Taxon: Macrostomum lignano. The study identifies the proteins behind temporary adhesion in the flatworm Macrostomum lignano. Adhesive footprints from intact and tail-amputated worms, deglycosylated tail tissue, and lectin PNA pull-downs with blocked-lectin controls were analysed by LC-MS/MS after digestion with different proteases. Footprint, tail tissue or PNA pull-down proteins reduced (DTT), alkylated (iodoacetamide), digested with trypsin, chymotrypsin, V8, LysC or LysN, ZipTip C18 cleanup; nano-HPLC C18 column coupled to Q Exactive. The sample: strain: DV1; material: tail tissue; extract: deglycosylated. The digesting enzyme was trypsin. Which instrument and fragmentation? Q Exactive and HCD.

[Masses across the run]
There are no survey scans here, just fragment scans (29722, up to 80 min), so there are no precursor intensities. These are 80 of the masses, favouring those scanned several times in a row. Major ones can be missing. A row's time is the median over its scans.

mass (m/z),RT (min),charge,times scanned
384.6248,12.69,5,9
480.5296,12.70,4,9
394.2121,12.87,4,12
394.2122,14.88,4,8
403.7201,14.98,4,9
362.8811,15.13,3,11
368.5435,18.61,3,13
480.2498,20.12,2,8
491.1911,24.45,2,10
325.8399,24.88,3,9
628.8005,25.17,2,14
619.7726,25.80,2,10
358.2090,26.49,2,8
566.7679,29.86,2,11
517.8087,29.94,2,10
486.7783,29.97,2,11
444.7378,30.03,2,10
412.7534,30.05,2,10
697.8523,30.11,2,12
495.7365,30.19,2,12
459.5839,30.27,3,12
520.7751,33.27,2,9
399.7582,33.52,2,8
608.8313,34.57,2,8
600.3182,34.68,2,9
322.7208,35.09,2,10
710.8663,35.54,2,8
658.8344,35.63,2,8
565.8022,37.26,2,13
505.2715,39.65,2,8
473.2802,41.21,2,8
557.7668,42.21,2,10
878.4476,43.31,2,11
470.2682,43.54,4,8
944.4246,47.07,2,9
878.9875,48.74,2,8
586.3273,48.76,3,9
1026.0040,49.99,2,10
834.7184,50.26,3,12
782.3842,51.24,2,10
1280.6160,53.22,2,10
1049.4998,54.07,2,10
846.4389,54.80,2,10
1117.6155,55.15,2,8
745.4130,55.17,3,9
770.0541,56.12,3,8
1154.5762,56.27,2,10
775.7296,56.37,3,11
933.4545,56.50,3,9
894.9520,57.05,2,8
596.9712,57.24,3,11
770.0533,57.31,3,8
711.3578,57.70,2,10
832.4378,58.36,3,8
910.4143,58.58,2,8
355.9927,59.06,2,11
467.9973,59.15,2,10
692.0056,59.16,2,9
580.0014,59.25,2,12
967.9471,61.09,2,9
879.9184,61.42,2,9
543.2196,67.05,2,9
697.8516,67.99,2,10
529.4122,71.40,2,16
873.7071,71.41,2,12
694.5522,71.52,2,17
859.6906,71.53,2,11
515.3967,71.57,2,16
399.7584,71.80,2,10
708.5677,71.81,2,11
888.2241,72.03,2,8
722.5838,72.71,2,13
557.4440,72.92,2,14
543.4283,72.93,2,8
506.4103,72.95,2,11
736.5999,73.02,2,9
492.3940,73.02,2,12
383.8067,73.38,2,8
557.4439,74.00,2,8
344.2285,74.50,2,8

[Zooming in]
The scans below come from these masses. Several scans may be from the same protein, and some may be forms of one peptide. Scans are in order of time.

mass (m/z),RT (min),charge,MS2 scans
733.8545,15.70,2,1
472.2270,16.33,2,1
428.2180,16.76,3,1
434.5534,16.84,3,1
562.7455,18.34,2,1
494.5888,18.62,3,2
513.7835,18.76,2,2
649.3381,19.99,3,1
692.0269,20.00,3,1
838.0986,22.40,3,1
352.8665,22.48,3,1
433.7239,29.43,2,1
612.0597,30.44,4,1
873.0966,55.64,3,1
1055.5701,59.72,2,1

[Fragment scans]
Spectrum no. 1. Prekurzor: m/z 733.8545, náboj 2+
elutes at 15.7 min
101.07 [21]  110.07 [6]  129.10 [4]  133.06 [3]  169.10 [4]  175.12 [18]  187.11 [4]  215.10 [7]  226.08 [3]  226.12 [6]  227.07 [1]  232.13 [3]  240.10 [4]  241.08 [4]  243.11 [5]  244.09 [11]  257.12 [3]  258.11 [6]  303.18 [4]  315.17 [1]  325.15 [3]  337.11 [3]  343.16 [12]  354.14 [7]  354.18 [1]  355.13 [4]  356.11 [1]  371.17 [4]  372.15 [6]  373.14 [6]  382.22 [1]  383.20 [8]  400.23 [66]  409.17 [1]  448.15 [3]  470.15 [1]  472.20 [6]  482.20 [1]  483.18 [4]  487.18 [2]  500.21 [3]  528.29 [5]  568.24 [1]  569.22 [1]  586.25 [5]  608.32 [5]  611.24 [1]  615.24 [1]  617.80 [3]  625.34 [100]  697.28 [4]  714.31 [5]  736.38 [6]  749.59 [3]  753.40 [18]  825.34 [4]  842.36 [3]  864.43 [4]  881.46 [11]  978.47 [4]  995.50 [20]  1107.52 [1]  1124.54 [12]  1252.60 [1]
ID: VDQENQQPQPQR (99%)
Source protein: Peroxisomal multifunctional enzyme type 2 (BOX15_Mlig003884g2, A0A267F5A1)
Identified fragments:
* 101.07 = imm(Q)
* 175.12 = y1
* 187.11 = a2
* 215.10 = b2
* 226.12 = internal QP
* 240.10 = internal QE-H2O
* 243.11 = internal NQ
* 244.09 = internal DQ
* 257.12 = internal QQ
* 258.11 = internal QE
* 303.18 = y2
* 315.17 = a3
* 325.15 = b3-H2O
* 343.16 = b3
* 354.14 = internal QEN-H2O
* 354.18 = internal QQP
* 355.13 = internal DQE-H2O
* 371.17 = internal NQQ
* 372.15 = internal QEN
* 373.14 = internal DQE
* 382.22 = y3-H2O
* 383.20 = y3-NH3
* 400.23 = y3
* 472.20 = b4
* 487.18 = internal DQEN
* 500.21 = internal QENQ
* 528.29 = y4
* 568.24 = b5-H2O
* 569.22 = b5-NH3
* 586.25 = b5
* 608.32 = y5-NH3
* 617.80 = y10-H2O^2
* 625.34 = y5
* 697.28 = b6-NH3
* 714.31 = b6
* 736.38 = y6-NH3
* 753.40 = y6
* 825.34 = b7-NH3
* 842.36 = b7
* 864.43 = y7-NH3
* 881.46 = y7
* 978.47 = y8-NH3
* 995.50 = y8
* 1107.52 = y9-NH3
* 1124.54 = y9
* 1252.60 = y10

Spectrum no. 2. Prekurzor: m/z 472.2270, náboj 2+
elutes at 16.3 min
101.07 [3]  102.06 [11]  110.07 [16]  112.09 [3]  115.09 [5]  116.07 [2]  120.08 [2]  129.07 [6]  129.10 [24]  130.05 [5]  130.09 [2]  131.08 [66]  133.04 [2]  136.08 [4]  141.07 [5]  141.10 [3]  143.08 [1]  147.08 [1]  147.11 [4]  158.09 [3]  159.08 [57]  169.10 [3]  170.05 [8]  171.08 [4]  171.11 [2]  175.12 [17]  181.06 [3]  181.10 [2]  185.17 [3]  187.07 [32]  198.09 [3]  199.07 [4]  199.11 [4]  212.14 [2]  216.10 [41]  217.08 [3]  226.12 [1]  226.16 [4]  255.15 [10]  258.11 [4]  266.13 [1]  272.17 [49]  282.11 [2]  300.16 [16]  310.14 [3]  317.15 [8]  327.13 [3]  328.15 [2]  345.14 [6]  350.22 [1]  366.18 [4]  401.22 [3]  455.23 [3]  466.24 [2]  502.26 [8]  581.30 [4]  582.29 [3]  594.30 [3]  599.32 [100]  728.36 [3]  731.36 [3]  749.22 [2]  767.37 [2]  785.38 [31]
ID: SAGEPTEPR (99%)
Source protein: Uncharacterized protein (BOX15_Mlig010688g1, A0A267DVS2)
Identified fragments:
* 101.07 = internal AG-CO
* 102.06 = imm(E)
* 112.09 = imm(R-NH3)
* 129.07 = internal AG
* 131.08 = a2
* 141.07 = b2-H2O
* 158.09 = y1-NH3
* 159.08 = b2
* 171.11 = internal PT-CO
* 175.12 = y1
* 181.10 = internal PT-H2O
* 187.07 = internal GE
* 198.09 = b3-H2O
* 199.11 = internal PT
* 216.10 = b3
* 255.15 = y2-NH3
* 258.11 = internal AGE
* 272.17 = y2
* 300.16 = y5^2
* 310.14 = internal EPT-H2O
* 317.15 = a4
* 327.13 = b4-H2O
* 328.15 = internal EPT
* 345.14 = b4
* 401.22 = y3
* 502.26 = y4
* 581.30 = y5-H2O
* 582.29 = y5-NH3
* 599.32 = y5
* 728.36 = y6
* 767.37 = y7-H2O
* 785.38 = y7

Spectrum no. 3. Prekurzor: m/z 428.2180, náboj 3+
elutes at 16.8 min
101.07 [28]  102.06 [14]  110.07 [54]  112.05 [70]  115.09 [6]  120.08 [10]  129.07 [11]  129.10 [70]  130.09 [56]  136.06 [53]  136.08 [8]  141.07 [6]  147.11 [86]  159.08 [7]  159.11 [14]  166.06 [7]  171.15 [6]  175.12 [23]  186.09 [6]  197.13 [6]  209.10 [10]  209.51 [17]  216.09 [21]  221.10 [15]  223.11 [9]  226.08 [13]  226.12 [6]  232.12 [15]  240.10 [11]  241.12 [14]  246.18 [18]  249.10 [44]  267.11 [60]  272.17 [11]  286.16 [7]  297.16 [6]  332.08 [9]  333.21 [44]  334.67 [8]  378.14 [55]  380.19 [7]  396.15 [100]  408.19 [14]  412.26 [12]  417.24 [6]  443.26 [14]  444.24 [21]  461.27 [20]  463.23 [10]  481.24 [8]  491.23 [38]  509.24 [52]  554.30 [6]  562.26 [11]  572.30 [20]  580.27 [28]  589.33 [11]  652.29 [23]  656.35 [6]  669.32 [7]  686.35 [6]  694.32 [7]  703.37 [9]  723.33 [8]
ID: EHELANQQSVK (99%)
Source protein: Dynein regulatory complex subunit 4 (A0A1I8INC5)
Identified fragments:
* 101.07 = imm(Q)
* 102.06 = a1
* 110.07 = imm(H)
* 129.10 = y1-H2O
* 130.09 = y1-NH3
* 147.11 = y1
* 186.09 = internal AN
* 246.18 = y2
* 249.10 = b2-H2O
* 267.11 = b2
* 286.16 = y5-H2O^2
* 333.21 = y3
* 378.14 = b3-H2O
* 380.19 = internal HEL
* 396.15 = b3
* 443.26 = y4-H2O
* 461.27 = y4
* 481.24 = a4
* 491.23 = b4-H2O
* 509.24 = b4
* 562.26 = b5-H2O
* 572.30 = y5-NH3
* 580.27 = b5
* 589.33 = y5
* 686.35 = y6-NH3
* 694.32 = b6
* 703.37 = y6

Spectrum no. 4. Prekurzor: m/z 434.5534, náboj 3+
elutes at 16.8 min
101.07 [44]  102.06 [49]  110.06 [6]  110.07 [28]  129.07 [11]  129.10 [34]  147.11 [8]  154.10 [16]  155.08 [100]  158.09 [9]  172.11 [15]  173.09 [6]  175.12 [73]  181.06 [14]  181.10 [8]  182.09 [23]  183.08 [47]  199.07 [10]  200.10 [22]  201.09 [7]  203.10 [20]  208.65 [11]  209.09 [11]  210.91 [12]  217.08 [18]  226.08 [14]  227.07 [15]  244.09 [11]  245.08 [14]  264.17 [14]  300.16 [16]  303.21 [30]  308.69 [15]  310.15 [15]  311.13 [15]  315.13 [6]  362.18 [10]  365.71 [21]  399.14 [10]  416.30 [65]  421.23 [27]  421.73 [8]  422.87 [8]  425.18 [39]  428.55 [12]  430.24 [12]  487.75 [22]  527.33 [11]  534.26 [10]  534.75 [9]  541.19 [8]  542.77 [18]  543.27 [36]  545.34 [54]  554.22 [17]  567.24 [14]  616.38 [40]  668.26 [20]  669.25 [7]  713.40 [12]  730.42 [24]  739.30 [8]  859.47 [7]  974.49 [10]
ID: QAQDENAELKR (99%)
Source protein: Dynein regulatory complex subunit 4 (A0A1I8INC5)
Identified fragments:
* 101.07 = a1
* 102.06 = imm(E)
* 158.09 = y1-NH3
* 172.11 = a2
* 173.09 = internal AE-CO
* 175.12 = y1
* 182.09 = b2-H2O
* 183.08 = b2-NH3
* 200.10 = b2
* 201.09 = internal AE
* 208.65 = y3^2
* 217.08 = internal DE-CO
* 227.07 = internal DE-H2O
* 244.09 = internal QD
* 245.08 = internal DE
* 264.17 = y4-H2O^2
* 303.21 = y2
* 308.69 = y5^2
* 310.15 = b3-H2O
* 311.13 = b3-NH3
* 315.13 = internal AQD
* 365.71 = y6^2
* 416.30 = y3
* 421.23 = y7-H2O^2
* 421.73 = y7-NH3^2
* 425.18 = b4-H2O
* 428.55 = precursor-H2O^3
* 430.24 = y7^2
* 487.75 = y8^2
* 527.33 = y4-H2O
* 542.77 = y9-H2O^2
* 543.27 = y9-NH3^2
* 545.34 = y4
* 554.22 = b5-H2O
* 616.38 = y5
* 668.26 = b6-H2O
* 669.25 = b6-NH3
* 713.40 = y6-NH3
* 730.42 = y6
* 739.30 = b7-H2O
* 859.47 = y7
* 974.49 = y8

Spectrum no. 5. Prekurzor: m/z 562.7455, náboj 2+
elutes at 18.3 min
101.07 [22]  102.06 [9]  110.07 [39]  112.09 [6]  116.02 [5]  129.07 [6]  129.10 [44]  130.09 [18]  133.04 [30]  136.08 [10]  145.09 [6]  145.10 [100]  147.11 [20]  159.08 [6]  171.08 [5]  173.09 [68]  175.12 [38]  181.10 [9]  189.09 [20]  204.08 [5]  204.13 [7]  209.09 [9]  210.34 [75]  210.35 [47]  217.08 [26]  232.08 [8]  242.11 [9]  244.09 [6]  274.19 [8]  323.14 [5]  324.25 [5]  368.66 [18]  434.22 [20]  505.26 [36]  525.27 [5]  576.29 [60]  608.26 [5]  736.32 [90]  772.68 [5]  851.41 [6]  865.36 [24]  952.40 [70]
ID: TASEC[+57.0215]AAC[+57.0215]VR (99%)
Source protein: ShKT domain-containing protein (BOX15_Mlig033514g2, A0A267GR48)
Identified fragments:
* 102.06 = imm(E)
* 112.09 = imm(R-NH3)
* 133.04 = imm(C(cam))
* 145.10 = a2
* 159.08 = internal AS
* 173.09 = b2
* 175.12 = y1
* 189.09 = internal SE-CO
* 204.08 = internal C[+57.0215]A-CO
* 217.08 = internal SE
* 232.08 = internal C[+57.0215]A
* 242.11 = b3-H2O
* 274.19 = y2
* 368.66 = y6^2
* 434.22 = y3
* 505.26 = y4
* 576.29 = y5
* 736.32 = y6
* 865.36 = y7
* 952.40 = y8

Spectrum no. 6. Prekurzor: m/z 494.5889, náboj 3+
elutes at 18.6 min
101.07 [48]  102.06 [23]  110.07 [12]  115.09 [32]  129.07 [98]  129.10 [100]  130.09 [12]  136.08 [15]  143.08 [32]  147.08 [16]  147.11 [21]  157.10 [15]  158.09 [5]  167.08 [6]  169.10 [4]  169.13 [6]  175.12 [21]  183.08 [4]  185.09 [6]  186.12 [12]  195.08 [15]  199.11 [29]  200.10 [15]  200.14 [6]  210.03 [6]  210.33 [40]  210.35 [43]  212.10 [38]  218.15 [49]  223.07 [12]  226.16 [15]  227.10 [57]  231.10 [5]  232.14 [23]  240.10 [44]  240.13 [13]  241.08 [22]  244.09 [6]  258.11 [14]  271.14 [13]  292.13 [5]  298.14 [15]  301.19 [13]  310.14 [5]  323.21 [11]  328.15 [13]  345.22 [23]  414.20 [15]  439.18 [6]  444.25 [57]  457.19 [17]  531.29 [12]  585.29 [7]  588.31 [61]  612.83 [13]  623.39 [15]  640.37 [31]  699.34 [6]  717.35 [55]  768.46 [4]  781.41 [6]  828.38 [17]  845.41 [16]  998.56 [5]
ID: EQPETEKPVPEAK (99%)
Source protein: Uncharacterized protein (BOX15_Mlig010688g1, A0A267DVS2)
Identified fragments:
* 101.07 = imm(Q)
* 102.06 = a1
* 129.10 = y1-H2O
* 130.09 = y1-NH3
* 147.11 = y1
* 200.14 = y2-H2O
* 218.15 = y2
* 240.10 = b2-H2O
* 241.08 = b2-NH3
* 258.11 = b2
* 298.14 = internal PEA
* 310.14 = internal PET-H2O
* 328.15 = internal PET
* 444.25 = y4
* 457.19 = internal PETE
* 585.29 = internal PETEK
* 612.83 = y11^2
* 640.37 = y6
* 768.46 = y7
* 998.56 = y9
Apparently also in the isolation window: AAQEGGELGR/2 at m/z 494.25, with b2 143.08, y1 175.12, y2 232.14, b3 271.14, y3 345.22, y5 531.29, y6 588.31, y7 717.35, y8 845.41

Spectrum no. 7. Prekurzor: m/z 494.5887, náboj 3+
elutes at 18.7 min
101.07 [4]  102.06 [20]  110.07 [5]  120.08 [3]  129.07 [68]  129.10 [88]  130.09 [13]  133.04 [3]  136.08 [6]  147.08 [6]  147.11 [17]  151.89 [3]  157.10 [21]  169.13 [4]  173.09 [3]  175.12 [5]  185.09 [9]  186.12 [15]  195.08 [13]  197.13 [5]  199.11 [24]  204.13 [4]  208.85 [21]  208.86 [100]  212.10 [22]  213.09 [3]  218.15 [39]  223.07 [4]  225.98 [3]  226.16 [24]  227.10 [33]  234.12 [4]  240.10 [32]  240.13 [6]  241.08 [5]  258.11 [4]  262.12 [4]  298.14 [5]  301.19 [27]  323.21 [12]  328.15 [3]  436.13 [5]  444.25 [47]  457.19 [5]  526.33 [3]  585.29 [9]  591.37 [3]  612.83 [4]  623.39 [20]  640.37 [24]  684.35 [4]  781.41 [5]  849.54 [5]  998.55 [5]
Same precursor as scan 6 and at about the same time. The peaks in common include that scan's b2, y1, y2, y4, y6, y9 and y11^2.
ID: EQPETEKPVPEAK (99%)
Source protein: Uncharacterized protein (BOX15_Mlig010688g1, A0A267DVS2)
Identified fragments:
* 101.07 = imm(Q)
* 102.06 = a1
* 129.10 = y1-H2O
* 130.09 = y1-NH3
* 147.11 = y1
* 218.15 = y2
* 240.10 = b2-H2O
* 241.08 = b2-NH3
* 258.11 = b2
* 298.14 = internal PEA
* 328.15 = internal PET
* 444.25 = y4
* 457.19 = internal PETE
* 585.29 = internal PETEK
* 612.83 = y11^2
* 640.37 = y6
* 998.55 = y9

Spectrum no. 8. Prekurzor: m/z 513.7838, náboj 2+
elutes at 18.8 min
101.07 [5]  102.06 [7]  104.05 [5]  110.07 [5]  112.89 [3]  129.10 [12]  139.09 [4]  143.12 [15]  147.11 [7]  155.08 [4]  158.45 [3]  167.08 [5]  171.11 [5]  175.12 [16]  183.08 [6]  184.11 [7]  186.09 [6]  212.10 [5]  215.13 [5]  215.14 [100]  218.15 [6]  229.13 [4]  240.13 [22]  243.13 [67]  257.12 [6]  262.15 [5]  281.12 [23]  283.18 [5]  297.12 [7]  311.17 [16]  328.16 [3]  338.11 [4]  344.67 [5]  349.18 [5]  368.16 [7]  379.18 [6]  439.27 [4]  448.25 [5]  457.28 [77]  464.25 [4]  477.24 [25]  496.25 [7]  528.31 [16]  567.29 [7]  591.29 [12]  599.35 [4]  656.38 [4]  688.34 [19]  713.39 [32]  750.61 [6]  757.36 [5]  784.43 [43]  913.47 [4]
ID: IEAGGAAPAAAK (99%)
Source protein: Dihydrolipoyllysine-residue succinyltransferase component of 2-oxoglutarate dehydrogenase complex, mitochondrial (BOX15_Mlig005904g1, A0A267F9W0)
Identified fragments:
* 102.06 = imm(E)
* 129.10 = y1-H2O
* 147.11 = y1
* 186.09 = internal AGG
* 215.14 = a2
* 218.15 = y2
* 240.13 = internal AAP
* 243.13 = b2
* 257.12 = internal AGGA
* 311.17 = internal AAPA
* 457.28 = y5
* 528.31 = y6
* 599.35 = y7
* 656.38 = y8
* 713.39 = y9
* 784.43 = y10
* 913.47 = y11

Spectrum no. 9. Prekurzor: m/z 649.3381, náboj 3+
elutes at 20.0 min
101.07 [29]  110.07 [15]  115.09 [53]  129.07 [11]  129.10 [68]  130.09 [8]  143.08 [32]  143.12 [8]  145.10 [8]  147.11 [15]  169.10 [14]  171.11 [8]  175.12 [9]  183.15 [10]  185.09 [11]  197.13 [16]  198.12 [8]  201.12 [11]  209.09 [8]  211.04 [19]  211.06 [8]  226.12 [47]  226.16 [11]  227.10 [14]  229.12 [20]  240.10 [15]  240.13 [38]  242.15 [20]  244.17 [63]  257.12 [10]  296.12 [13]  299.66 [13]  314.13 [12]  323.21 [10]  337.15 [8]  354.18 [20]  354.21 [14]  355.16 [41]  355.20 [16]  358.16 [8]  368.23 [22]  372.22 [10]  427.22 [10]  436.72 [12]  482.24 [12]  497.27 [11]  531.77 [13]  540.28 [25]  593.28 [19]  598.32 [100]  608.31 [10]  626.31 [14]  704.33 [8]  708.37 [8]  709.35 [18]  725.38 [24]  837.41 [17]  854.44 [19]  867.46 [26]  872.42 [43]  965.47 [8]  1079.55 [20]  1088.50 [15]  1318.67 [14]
ID: AAVEEKPAAPQQQPEQPK (99%)
Source protein: a variant or close relative of Dihydrolipoyllysine-residue succinyltransferase component of 2-oxoglutarate dehydrogenase complex, mitochondrial (BOX15_Mlig005904g1, A0A267F9W0)
Identified fragments:
* 101.07 = imm(Q)
* 115.09 = a2
* 129.10 = y1-H2O
* 130.09 = y1-NH3
* 143.08 = b2
* 143.12 = internal AV-CO
* 147.11 = y1
* 169.10 = internal PA
* 171.11 = internal AV
* 198.12 = internal PQ-CO
* 201.12 = internal VE-CO
* 209.09 = internal PE-H2O
* 226.12 = internal PQ
* 226.16 = y2-H2O
* 227.10 = internal PE
* 229.12 = internal VE
* 240.13 = internal PAA
* 242.15 = b3
* 244.17 = y2
* 257.12 = internal QQ
* 299.66 = y5^2
* 337.15 = internal QPE-H2O
* 354.18 = internal PQQ
* 354.21 = y3-H2O
* 355.16 = internal QPE
* 355.20 = y3-NH3
* 358.16 = internal VEE
* 368.23 = internal KPAA
* 372.22 = y3
* 482.24 = internal PQQQ
* 531.77 = y9-NH3^2
* 540.28 = y9^2
* 598.32 = y5
* 709.35 = y6-NH3
* 725.38 = b7
* 837.41 = y7-NH3
* 854.44 = y7
* 867.46 = b9
* 965.47 = y8-NH3
* 1079.55 = y9
* 1318.67 = y12
Apparently also in the isolation window: LPSEPAANSGNNK/2 at m/z 649.82, with b4 427.22, y7 704.33, y9 872.42, y11 1088.50

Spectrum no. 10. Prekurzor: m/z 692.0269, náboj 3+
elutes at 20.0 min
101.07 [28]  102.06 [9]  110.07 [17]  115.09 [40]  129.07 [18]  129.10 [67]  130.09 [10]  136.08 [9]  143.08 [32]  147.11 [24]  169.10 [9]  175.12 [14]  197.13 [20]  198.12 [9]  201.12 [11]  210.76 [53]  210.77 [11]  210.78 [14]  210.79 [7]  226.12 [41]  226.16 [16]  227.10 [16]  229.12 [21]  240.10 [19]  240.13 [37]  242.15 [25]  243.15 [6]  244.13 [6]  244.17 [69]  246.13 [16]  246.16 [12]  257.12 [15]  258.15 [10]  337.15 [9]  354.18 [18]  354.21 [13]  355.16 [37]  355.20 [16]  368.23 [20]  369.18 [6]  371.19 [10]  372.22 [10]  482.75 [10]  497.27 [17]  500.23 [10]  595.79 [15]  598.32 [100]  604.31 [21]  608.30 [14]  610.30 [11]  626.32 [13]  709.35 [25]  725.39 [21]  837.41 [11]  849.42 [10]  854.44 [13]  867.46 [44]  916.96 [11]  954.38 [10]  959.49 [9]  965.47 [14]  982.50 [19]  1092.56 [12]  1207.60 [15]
ID: AAVEEKPAAPQQQQPEQPK (99%)
Source protein: Dihydrolipoyllysine-residue succinyltransferase component of 2-oxoglutarate dehydrogenase complex, mitochondrial (BOX15_Mlig005904g1, A0A267F9W0)
Identified fragments:
* 101.07 = imm(Q)
* 102.06 = imm(E)
* 115.09 = a2
* 129.10 = y1-H2O
* 130.09 = y1-NH3
* 143.08 = b2
* 147.11 = y1
* 169.10 = internal PA
* 198.12 = internal PQ-CO
* 201.12 = internal VE-CO
* 226.12 = internal PQ
* 226.16 = y2-H2O
* 227.10 = internal PE
* 229.12 = internal VE
* 240.13 = internal PAA
* 242.15 = b3
* 244.17 = y2
* 257.12 = internal QQ
* 258.15 = internal EK
* 337.15 = internal QPE-H2O
* 354.18 = internal PQQ
* 354.21 = y3-H2O
* 355.16 = internal QPE
* 355.20 = y3-NH3
* 368.23 = internal KPAA
* 371.19 = b4
* 372.22 = y3
* 482.75 = y8-H2O^2
* 500.23 = b5
* 595.79 = y10-NH3^2
* 598.32 = y5
* 604.31 = y10^2
* 610.30 = internal PQQQQ
* 709.35 = y6-NH3
* 725.39 = b7
* 837.41 = y7-NH3
* 854.44 = y7
* 867.46 = b9
* 916.96 = y16^2
* 965.47 = y8-NH3
* 982.50 = y8
* 1207.60 = y10

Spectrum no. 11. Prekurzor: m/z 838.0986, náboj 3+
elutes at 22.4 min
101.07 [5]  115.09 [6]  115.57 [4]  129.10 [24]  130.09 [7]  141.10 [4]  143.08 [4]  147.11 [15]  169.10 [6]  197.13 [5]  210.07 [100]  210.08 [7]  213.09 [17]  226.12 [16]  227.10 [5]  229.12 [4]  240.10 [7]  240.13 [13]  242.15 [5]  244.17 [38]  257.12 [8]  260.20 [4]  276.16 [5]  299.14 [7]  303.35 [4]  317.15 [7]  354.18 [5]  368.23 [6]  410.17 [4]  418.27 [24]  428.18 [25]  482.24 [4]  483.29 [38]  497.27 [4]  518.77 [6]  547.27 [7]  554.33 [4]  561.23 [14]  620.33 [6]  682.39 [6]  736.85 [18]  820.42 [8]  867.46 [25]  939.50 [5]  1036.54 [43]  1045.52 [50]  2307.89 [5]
ID: AAVEEKPAAPQQQQPEQQAPAAPK (90%)
Source protein: a variant or close relative of Dihydrolipoyllysine-residue succinyltransferase component of 2-oxoglutarate dehydrogenase complex, mitochondrial (BOX15_Mlig005904g1, A0A267F9W0)
Identified fragments:
* 101.07 = imm(Q)
* 115.09 = a2
* 129.10 = y1-H2O
* 130.09 = y1-NH3
* 143.08 = b2
* 147.11 = y1
* 240.13 = internal PAA
* 242.15 = b3
* 244.17 = y2
* 354.18 = internal PQQ
* 368.23 = y4-H2O
* 482.24 = internal PQQQ
* 483.29 = y5
* 518.77 = y10^2
* 554.33 = y6
* 682.39 = y7
* 867.46 = b9
* 939.50 = y9
* 1036.54 = y10

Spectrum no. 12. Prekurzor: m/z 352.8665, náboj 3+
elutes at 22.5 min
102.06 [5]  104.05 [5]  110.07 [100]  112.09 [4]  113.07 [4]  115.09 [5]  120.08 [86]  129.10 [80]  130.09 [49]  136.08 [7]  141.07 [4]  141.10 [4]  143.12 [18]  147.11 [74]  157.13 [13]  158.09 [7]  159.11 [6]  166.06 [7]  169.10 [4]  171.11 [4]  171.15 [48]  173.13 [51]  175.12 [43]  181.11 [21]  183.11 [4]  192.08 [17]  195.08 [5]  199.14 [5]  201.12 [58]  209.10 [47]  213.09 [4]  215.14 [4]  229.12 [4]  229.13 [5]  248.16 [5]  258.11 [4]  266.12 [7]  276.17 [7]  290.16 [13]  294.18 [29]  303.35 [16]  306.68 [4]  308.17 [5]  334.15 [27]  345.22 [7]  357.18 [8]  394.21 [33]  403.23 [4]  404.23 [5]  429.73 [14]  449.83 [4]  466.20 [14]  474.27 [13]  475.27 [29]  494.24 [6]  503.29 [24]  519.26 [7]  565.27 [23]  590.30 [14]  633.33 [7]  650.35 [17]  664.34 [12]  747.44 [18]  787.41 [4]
ID: VVAHQEVFK (99%)
Source protein: Dihydrolipoyllysine-residue succinyltransferase component of 2-oxoglutarate dehydrogenase complex, mitochondrial (BOX15_Mlig005904g1, A0A267F9W0)
Identified fragments:
* 102.06 = imm(E)
* 110.07 = imm(H)
* 120.08 = imm(F)
* 129.10 = y1-H2O
* 130.09 = y1-NH3
* 143.12 = internal VA-CO
* 147.11 = y1
* 171.11 = internal VA
* 171.15 = a2
* 181.11 = internal AH-CO
* 199.14 = b2
* 201.12 = internal EV-CO
* 209.10 = internal AH
* 229.12 = internal EV
* 258.11 = internal QE
* 266.12 = internal HQ
* 276.17 = y2-H2O
* 294.18 = y2
* 308.17 = internal VAH
* 357.18 = internal QEV
* 394.21 = y6^2
* 429.73 = y7^2
* 466.20 = internal AHQE
* 494.24 = internal HQEV
* 633.33 = y5-NH3
* 650.35 = y5
* 664.34 = b6
* 787.41 = y6

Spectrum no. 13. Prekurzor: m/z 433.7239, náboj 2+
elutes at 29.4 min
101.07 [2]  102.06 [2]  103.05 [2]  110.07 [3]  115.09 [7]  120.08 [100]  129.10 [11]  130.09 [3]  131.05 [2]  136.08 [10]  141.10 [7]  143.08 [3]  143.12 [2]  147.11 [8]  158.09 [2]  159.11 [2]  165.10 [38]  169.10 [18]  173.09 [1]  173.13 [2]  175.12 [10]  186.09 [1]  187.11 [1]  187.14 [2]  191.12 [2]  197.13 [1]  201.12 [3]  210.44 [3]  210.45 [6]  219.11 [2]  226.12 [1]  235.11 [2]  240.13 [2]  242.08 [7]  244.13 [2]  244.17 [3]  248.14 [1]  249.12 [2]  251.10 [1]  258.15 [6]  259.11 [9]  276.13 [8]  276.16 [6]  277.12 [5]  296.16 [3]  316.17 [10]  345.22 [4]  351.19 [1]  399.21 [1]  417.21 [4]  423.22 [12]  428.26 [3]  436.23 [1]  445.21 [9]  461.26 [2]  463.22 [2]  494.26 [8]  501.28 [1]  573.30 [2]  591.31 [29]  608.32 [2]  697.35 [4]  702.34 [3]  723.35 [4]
ID: FQPAFEK (90%)
Source protein: Dihydrolipoyllysine-residue succinyltransferase component of 2-oxoglutarate dehydrogenase complex, mitochondrial (BOX15_Mlig005904g1, A0A267F9W0)
Identified fragments:
* 101.07 = imm(Q)
* 102.06 = imm(E)
* 120.08 = imm(F)
* 129.10 = y1-H2O
* 130.09 = y1-NH3
* 141.10 = internal PA-CO
* 147.11 = y1
* 169.10 = internal PA
* 191.12 = internal AF-CO
* 219.11 = internal AF
* 226.12 = internal QP
* 248.14 = a2
* 249.12 = internal FE-CO
* 258.15 = y2-H2O
* 259.11 = b2-NH3
* 276.13 = b2
* 276.16 = y2
* 277.12 = internal FE
* 296.16 = y5^2
* 316.17 = internal PAF
* 351.19 = y6-H2O^2
* 423.22 = y3
* 445.21 = internal PAFE
* 494.26 = y4
* 573.30 = y5-H2O
* 591.31 = y5
* 702.34 = y6-NH3

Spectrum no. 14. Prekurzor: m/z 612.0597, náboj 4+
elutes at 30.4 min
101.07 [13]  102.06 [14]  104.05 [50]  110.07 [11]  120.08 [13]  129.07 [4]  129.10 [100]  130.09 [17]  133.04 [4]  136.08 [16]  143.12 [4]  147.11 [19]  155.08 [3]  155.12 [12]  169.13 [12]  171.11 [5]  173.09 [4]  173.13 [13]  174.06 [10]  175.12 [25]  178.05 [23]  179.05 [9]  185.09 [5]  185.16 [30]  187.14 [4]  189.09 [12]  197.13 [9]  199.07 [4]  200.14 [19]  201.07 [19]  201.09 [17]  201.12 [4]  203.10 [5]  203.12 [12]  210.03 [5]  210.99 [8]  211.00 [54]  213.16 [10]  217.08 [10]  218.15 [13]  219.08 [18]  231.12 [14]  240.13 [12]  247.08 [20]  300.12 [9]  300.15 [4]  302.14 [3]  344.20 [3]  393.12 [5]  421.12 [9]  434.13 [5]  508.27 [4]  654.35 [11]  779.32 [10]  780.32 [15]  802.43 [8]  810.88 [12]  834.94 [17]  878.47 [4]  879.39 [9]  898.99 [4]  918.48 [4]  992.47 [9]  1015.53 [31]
ID: MDTTEAKPVAEEKPTEIEEVAK (90%)
Source protein: Uncharacterized protein (BOX15_Mlig010688g1, A0A267DVS2)
Identified fragments:
* 102.06 = imm(E)
* 104.05 = imm(M)
* 129.10 = y1-H2O
* 130.09 = y1-NH3
* 147.11 = y1
* 200.14 = y2-H2O
* 201.12 = y2-NH3
* 218.15 = y2
* 219.08 = a2
* 247.08 = b2
* 300.15 = internal VAE
* 302.14 = internal TEA
* 508.27 = y9^2
* 654.35 = internal PVAEEK
* 834.94 = y15^2
* 898.99 = y16^2
* 918.48 = y8
* 1015.53 = y9

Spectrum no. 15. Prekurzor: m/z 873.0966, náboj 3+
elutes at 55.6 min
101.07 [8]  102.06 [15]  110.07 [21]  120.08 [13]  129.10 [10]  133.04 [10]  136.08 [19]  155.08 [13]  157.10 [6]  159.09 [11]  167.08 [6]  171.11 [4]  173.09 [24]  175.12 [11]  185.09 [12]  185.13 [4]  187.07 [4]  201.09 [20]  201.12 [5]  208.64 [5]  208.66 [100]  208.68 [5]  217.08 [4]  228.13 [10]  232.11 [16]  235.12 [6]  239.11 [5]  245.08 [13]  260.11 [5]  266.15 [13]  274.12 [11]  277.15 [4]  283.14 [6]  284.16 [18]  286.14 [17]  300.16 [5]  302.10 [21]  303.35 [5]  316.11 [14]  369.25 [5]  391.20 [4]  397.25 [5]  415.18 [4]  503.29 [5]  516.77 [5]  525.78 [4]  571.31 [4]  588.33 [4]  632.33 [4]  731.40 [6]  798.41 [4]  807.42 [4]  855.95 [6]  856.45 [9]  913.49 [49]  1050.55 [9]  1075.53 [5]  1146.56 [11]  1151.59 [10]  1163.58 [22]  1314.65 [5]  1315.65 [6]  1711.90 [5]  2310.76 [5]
ID: LGDIAMVQQQMQQASEQVETLNR (90%)
Source protein: SH3 domain-containing protein (BOX15_Mlig006111g1, A0A267G1A1)
Identified fragments:
* 101.07 = imm(Q)
* 102.06 = imm(E)
* 171.11 = b2
* 175.12 = y1
* 286.14 = b3
* 503.29 = y4
* 632.33 = y5
* 731.40 = y6
* 1075.53 = y9

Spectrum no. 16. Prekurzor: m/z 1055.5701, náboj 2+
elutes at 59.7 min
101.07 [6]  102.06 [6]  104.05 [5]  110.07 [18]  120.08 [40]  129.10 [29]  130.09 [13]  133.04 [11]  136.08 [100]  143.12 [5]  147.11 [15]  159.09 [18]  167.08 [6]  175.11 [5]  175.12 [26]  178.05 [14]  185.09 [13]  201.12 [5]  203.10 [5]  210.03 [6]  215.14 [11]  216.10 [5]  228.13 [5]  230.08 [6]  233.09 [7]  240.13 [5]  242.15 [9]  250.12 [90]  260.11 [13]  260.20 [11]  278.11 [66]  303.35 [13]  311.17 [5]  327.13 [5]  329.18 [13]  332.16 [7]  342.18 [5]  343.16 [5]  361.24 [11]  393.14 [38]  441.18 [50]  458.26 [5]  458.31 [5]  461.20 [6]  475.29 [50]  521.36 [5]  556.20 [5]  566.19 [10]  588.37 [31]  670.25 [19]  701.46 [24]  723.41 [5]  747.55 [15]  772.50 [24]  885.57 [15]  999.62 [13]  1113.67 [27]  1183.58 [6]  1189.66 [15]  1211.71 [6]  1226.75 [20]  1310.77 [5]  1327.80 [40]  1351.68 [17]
ID: NYYNDITLNNLALINTLK (90%)
Source protein: Dynein regulatory complex subunit 4 (A0A1I8INC5)
Identified fragments:
* 129.10 = y1-H2O
* 130.09 = y1-NH3
* 136.08 = imm(Y)
* 147.11 = y1
* 215.14 = internal IT
* 216.10 = internal NT
* 228.13 = internal LN
* 230.08 = internal ND
* 250.12 = a2
* 260.11 = b2-H2O
* 260.20 = y2
* 278.11 = b2
* 311.17 = internal TLN-H2O
* 327.13 = internal YY
* 329.18 = internal TLN
* 342.18 = internal LNN
* 343.16 = internal NDI
* 361.24 = y3
* 393.14 = internal YND
* 441.18 = b3
* 458.26 = y4-NH3
* 475.29 = y4
* 556.20 = internal YYND
* 588.37 = y5
* 670.25 = b5
* 701.46 = y6
* 772.50 = y7
* 885.57 = y8
* 999.62 = y9
* 1113.67 = y10
* 1226.75 = y11
* 1310.77 = y12-NH3
* 1327.80 = y12

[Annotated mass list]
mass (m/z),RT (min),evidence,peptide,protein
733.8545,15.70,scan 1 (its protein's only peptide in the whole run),VDQENQQPQPQR,Peroxisomal multifunctional enzyme type 2 (A0A267F5A1) (rests on one peptide)
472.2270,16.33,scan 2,SAGEPTEPR,Uncharacterized protein (A0A267DVS2)
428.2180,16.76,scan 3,EHELANQQSVK,Dynein regulatory complex subunit 4 (A0A1I8INC5)
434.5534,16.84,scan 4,QAQDENAELKR,Dynein regulatory complex subunit 4 (A0A1I8INC5)
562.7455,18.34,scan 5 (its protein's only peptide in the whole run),TASEC[+57.0215]AAC[+57.0215]VR,ShKT domain-containing protein (A0A267GR48) (rests on one peptide)
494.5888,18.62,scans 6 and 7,EQPETEKPVPEAK,Uncharacterized protein (A0A267DVS2)
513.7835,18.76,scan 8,IEAGGAAPAAAK,"Dihydrolipoyllysine-residue succinyltransferase component of 2-oxoglutarate dehydrogenase complex, mitochondrial (A0A267F9W0)"
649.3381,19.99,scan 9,AAVEEKPAAPQQQPEQPK,"a variant or close relative of Dihydrolipoyllysine-residue succinyltransferase component of 2-oxoglutarate dehydrogenase complex, mitochondrial (A0A267F9W0)"
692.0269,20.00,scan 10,AAVEEKPAAPQQQQPEQPK,"Dihydrolipoyllysine-residue succinyltransferase component of 2-oxoglutarate dehydrogenase complex, mitochondrial (A0A267F9W0)"
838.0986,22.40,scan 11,AAVEEKPAAPQQQQPEQQAPAAPK,"a variant or close relative of Dihydrolipoyllysine-residue succinyltransferase component of 2-oxoglutarate dehydrogenase complex, mitochondrial (A0A267F9W0)"
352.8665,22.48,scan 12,VVAHQEVFK,"Dihydrolipoyllysine-residue succinyltransferase component of 2-oxoglutarate dehydrogenase complex, mitochondrial (A0A267F9W0)"
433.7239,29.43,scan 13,FQPAFEK,"Dihydrolipoyllysine-residue succinyltransferase component of 2-oxoglutarate dehydrogenase complex, mitochondrial (A0A267F9W0)"
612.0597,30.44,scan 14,MDTTEAKPVAEEKPTEIEEVAK,Uncharacterized protein (A0A267DVS2)
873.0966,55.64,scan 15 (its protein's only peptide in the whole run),LGDIAMVQQQMQQASEQVETLNR,SH3 domain-containing protein (A0A267G1A1) (rests on one peptide)
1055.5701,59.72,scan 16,NYYNDITLNNLALINTLK,Dynein regulatory complex subunit 4 (A0A1I8INC5)

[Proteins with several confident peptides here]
- Scans 2, 6, 7 and 14: 3 peptides of Uncharacterized protein (BOX15_Mlig010688g1, A0A267DVS2). These scans cover residues 7-15 and 93-127 of its 320 residues.
- Scans 3, 4 and 16: 3 peptides of Dynein regulatory complex subunit 4 (A0A1I8INC5). These scans cover residues 160-170, 244-261 and 294-304 of its 605 residues.
- Scans 8, 9, 10, 11, 12 and 13: 6 peptides of Dihydrolipoyllysine-residue succinyltransferase component of 2-oxoglutarate dehydrogenase complex, mitochondrial (BOX15_Mlig005904g1, A0A267F9W0) or of its close relatives.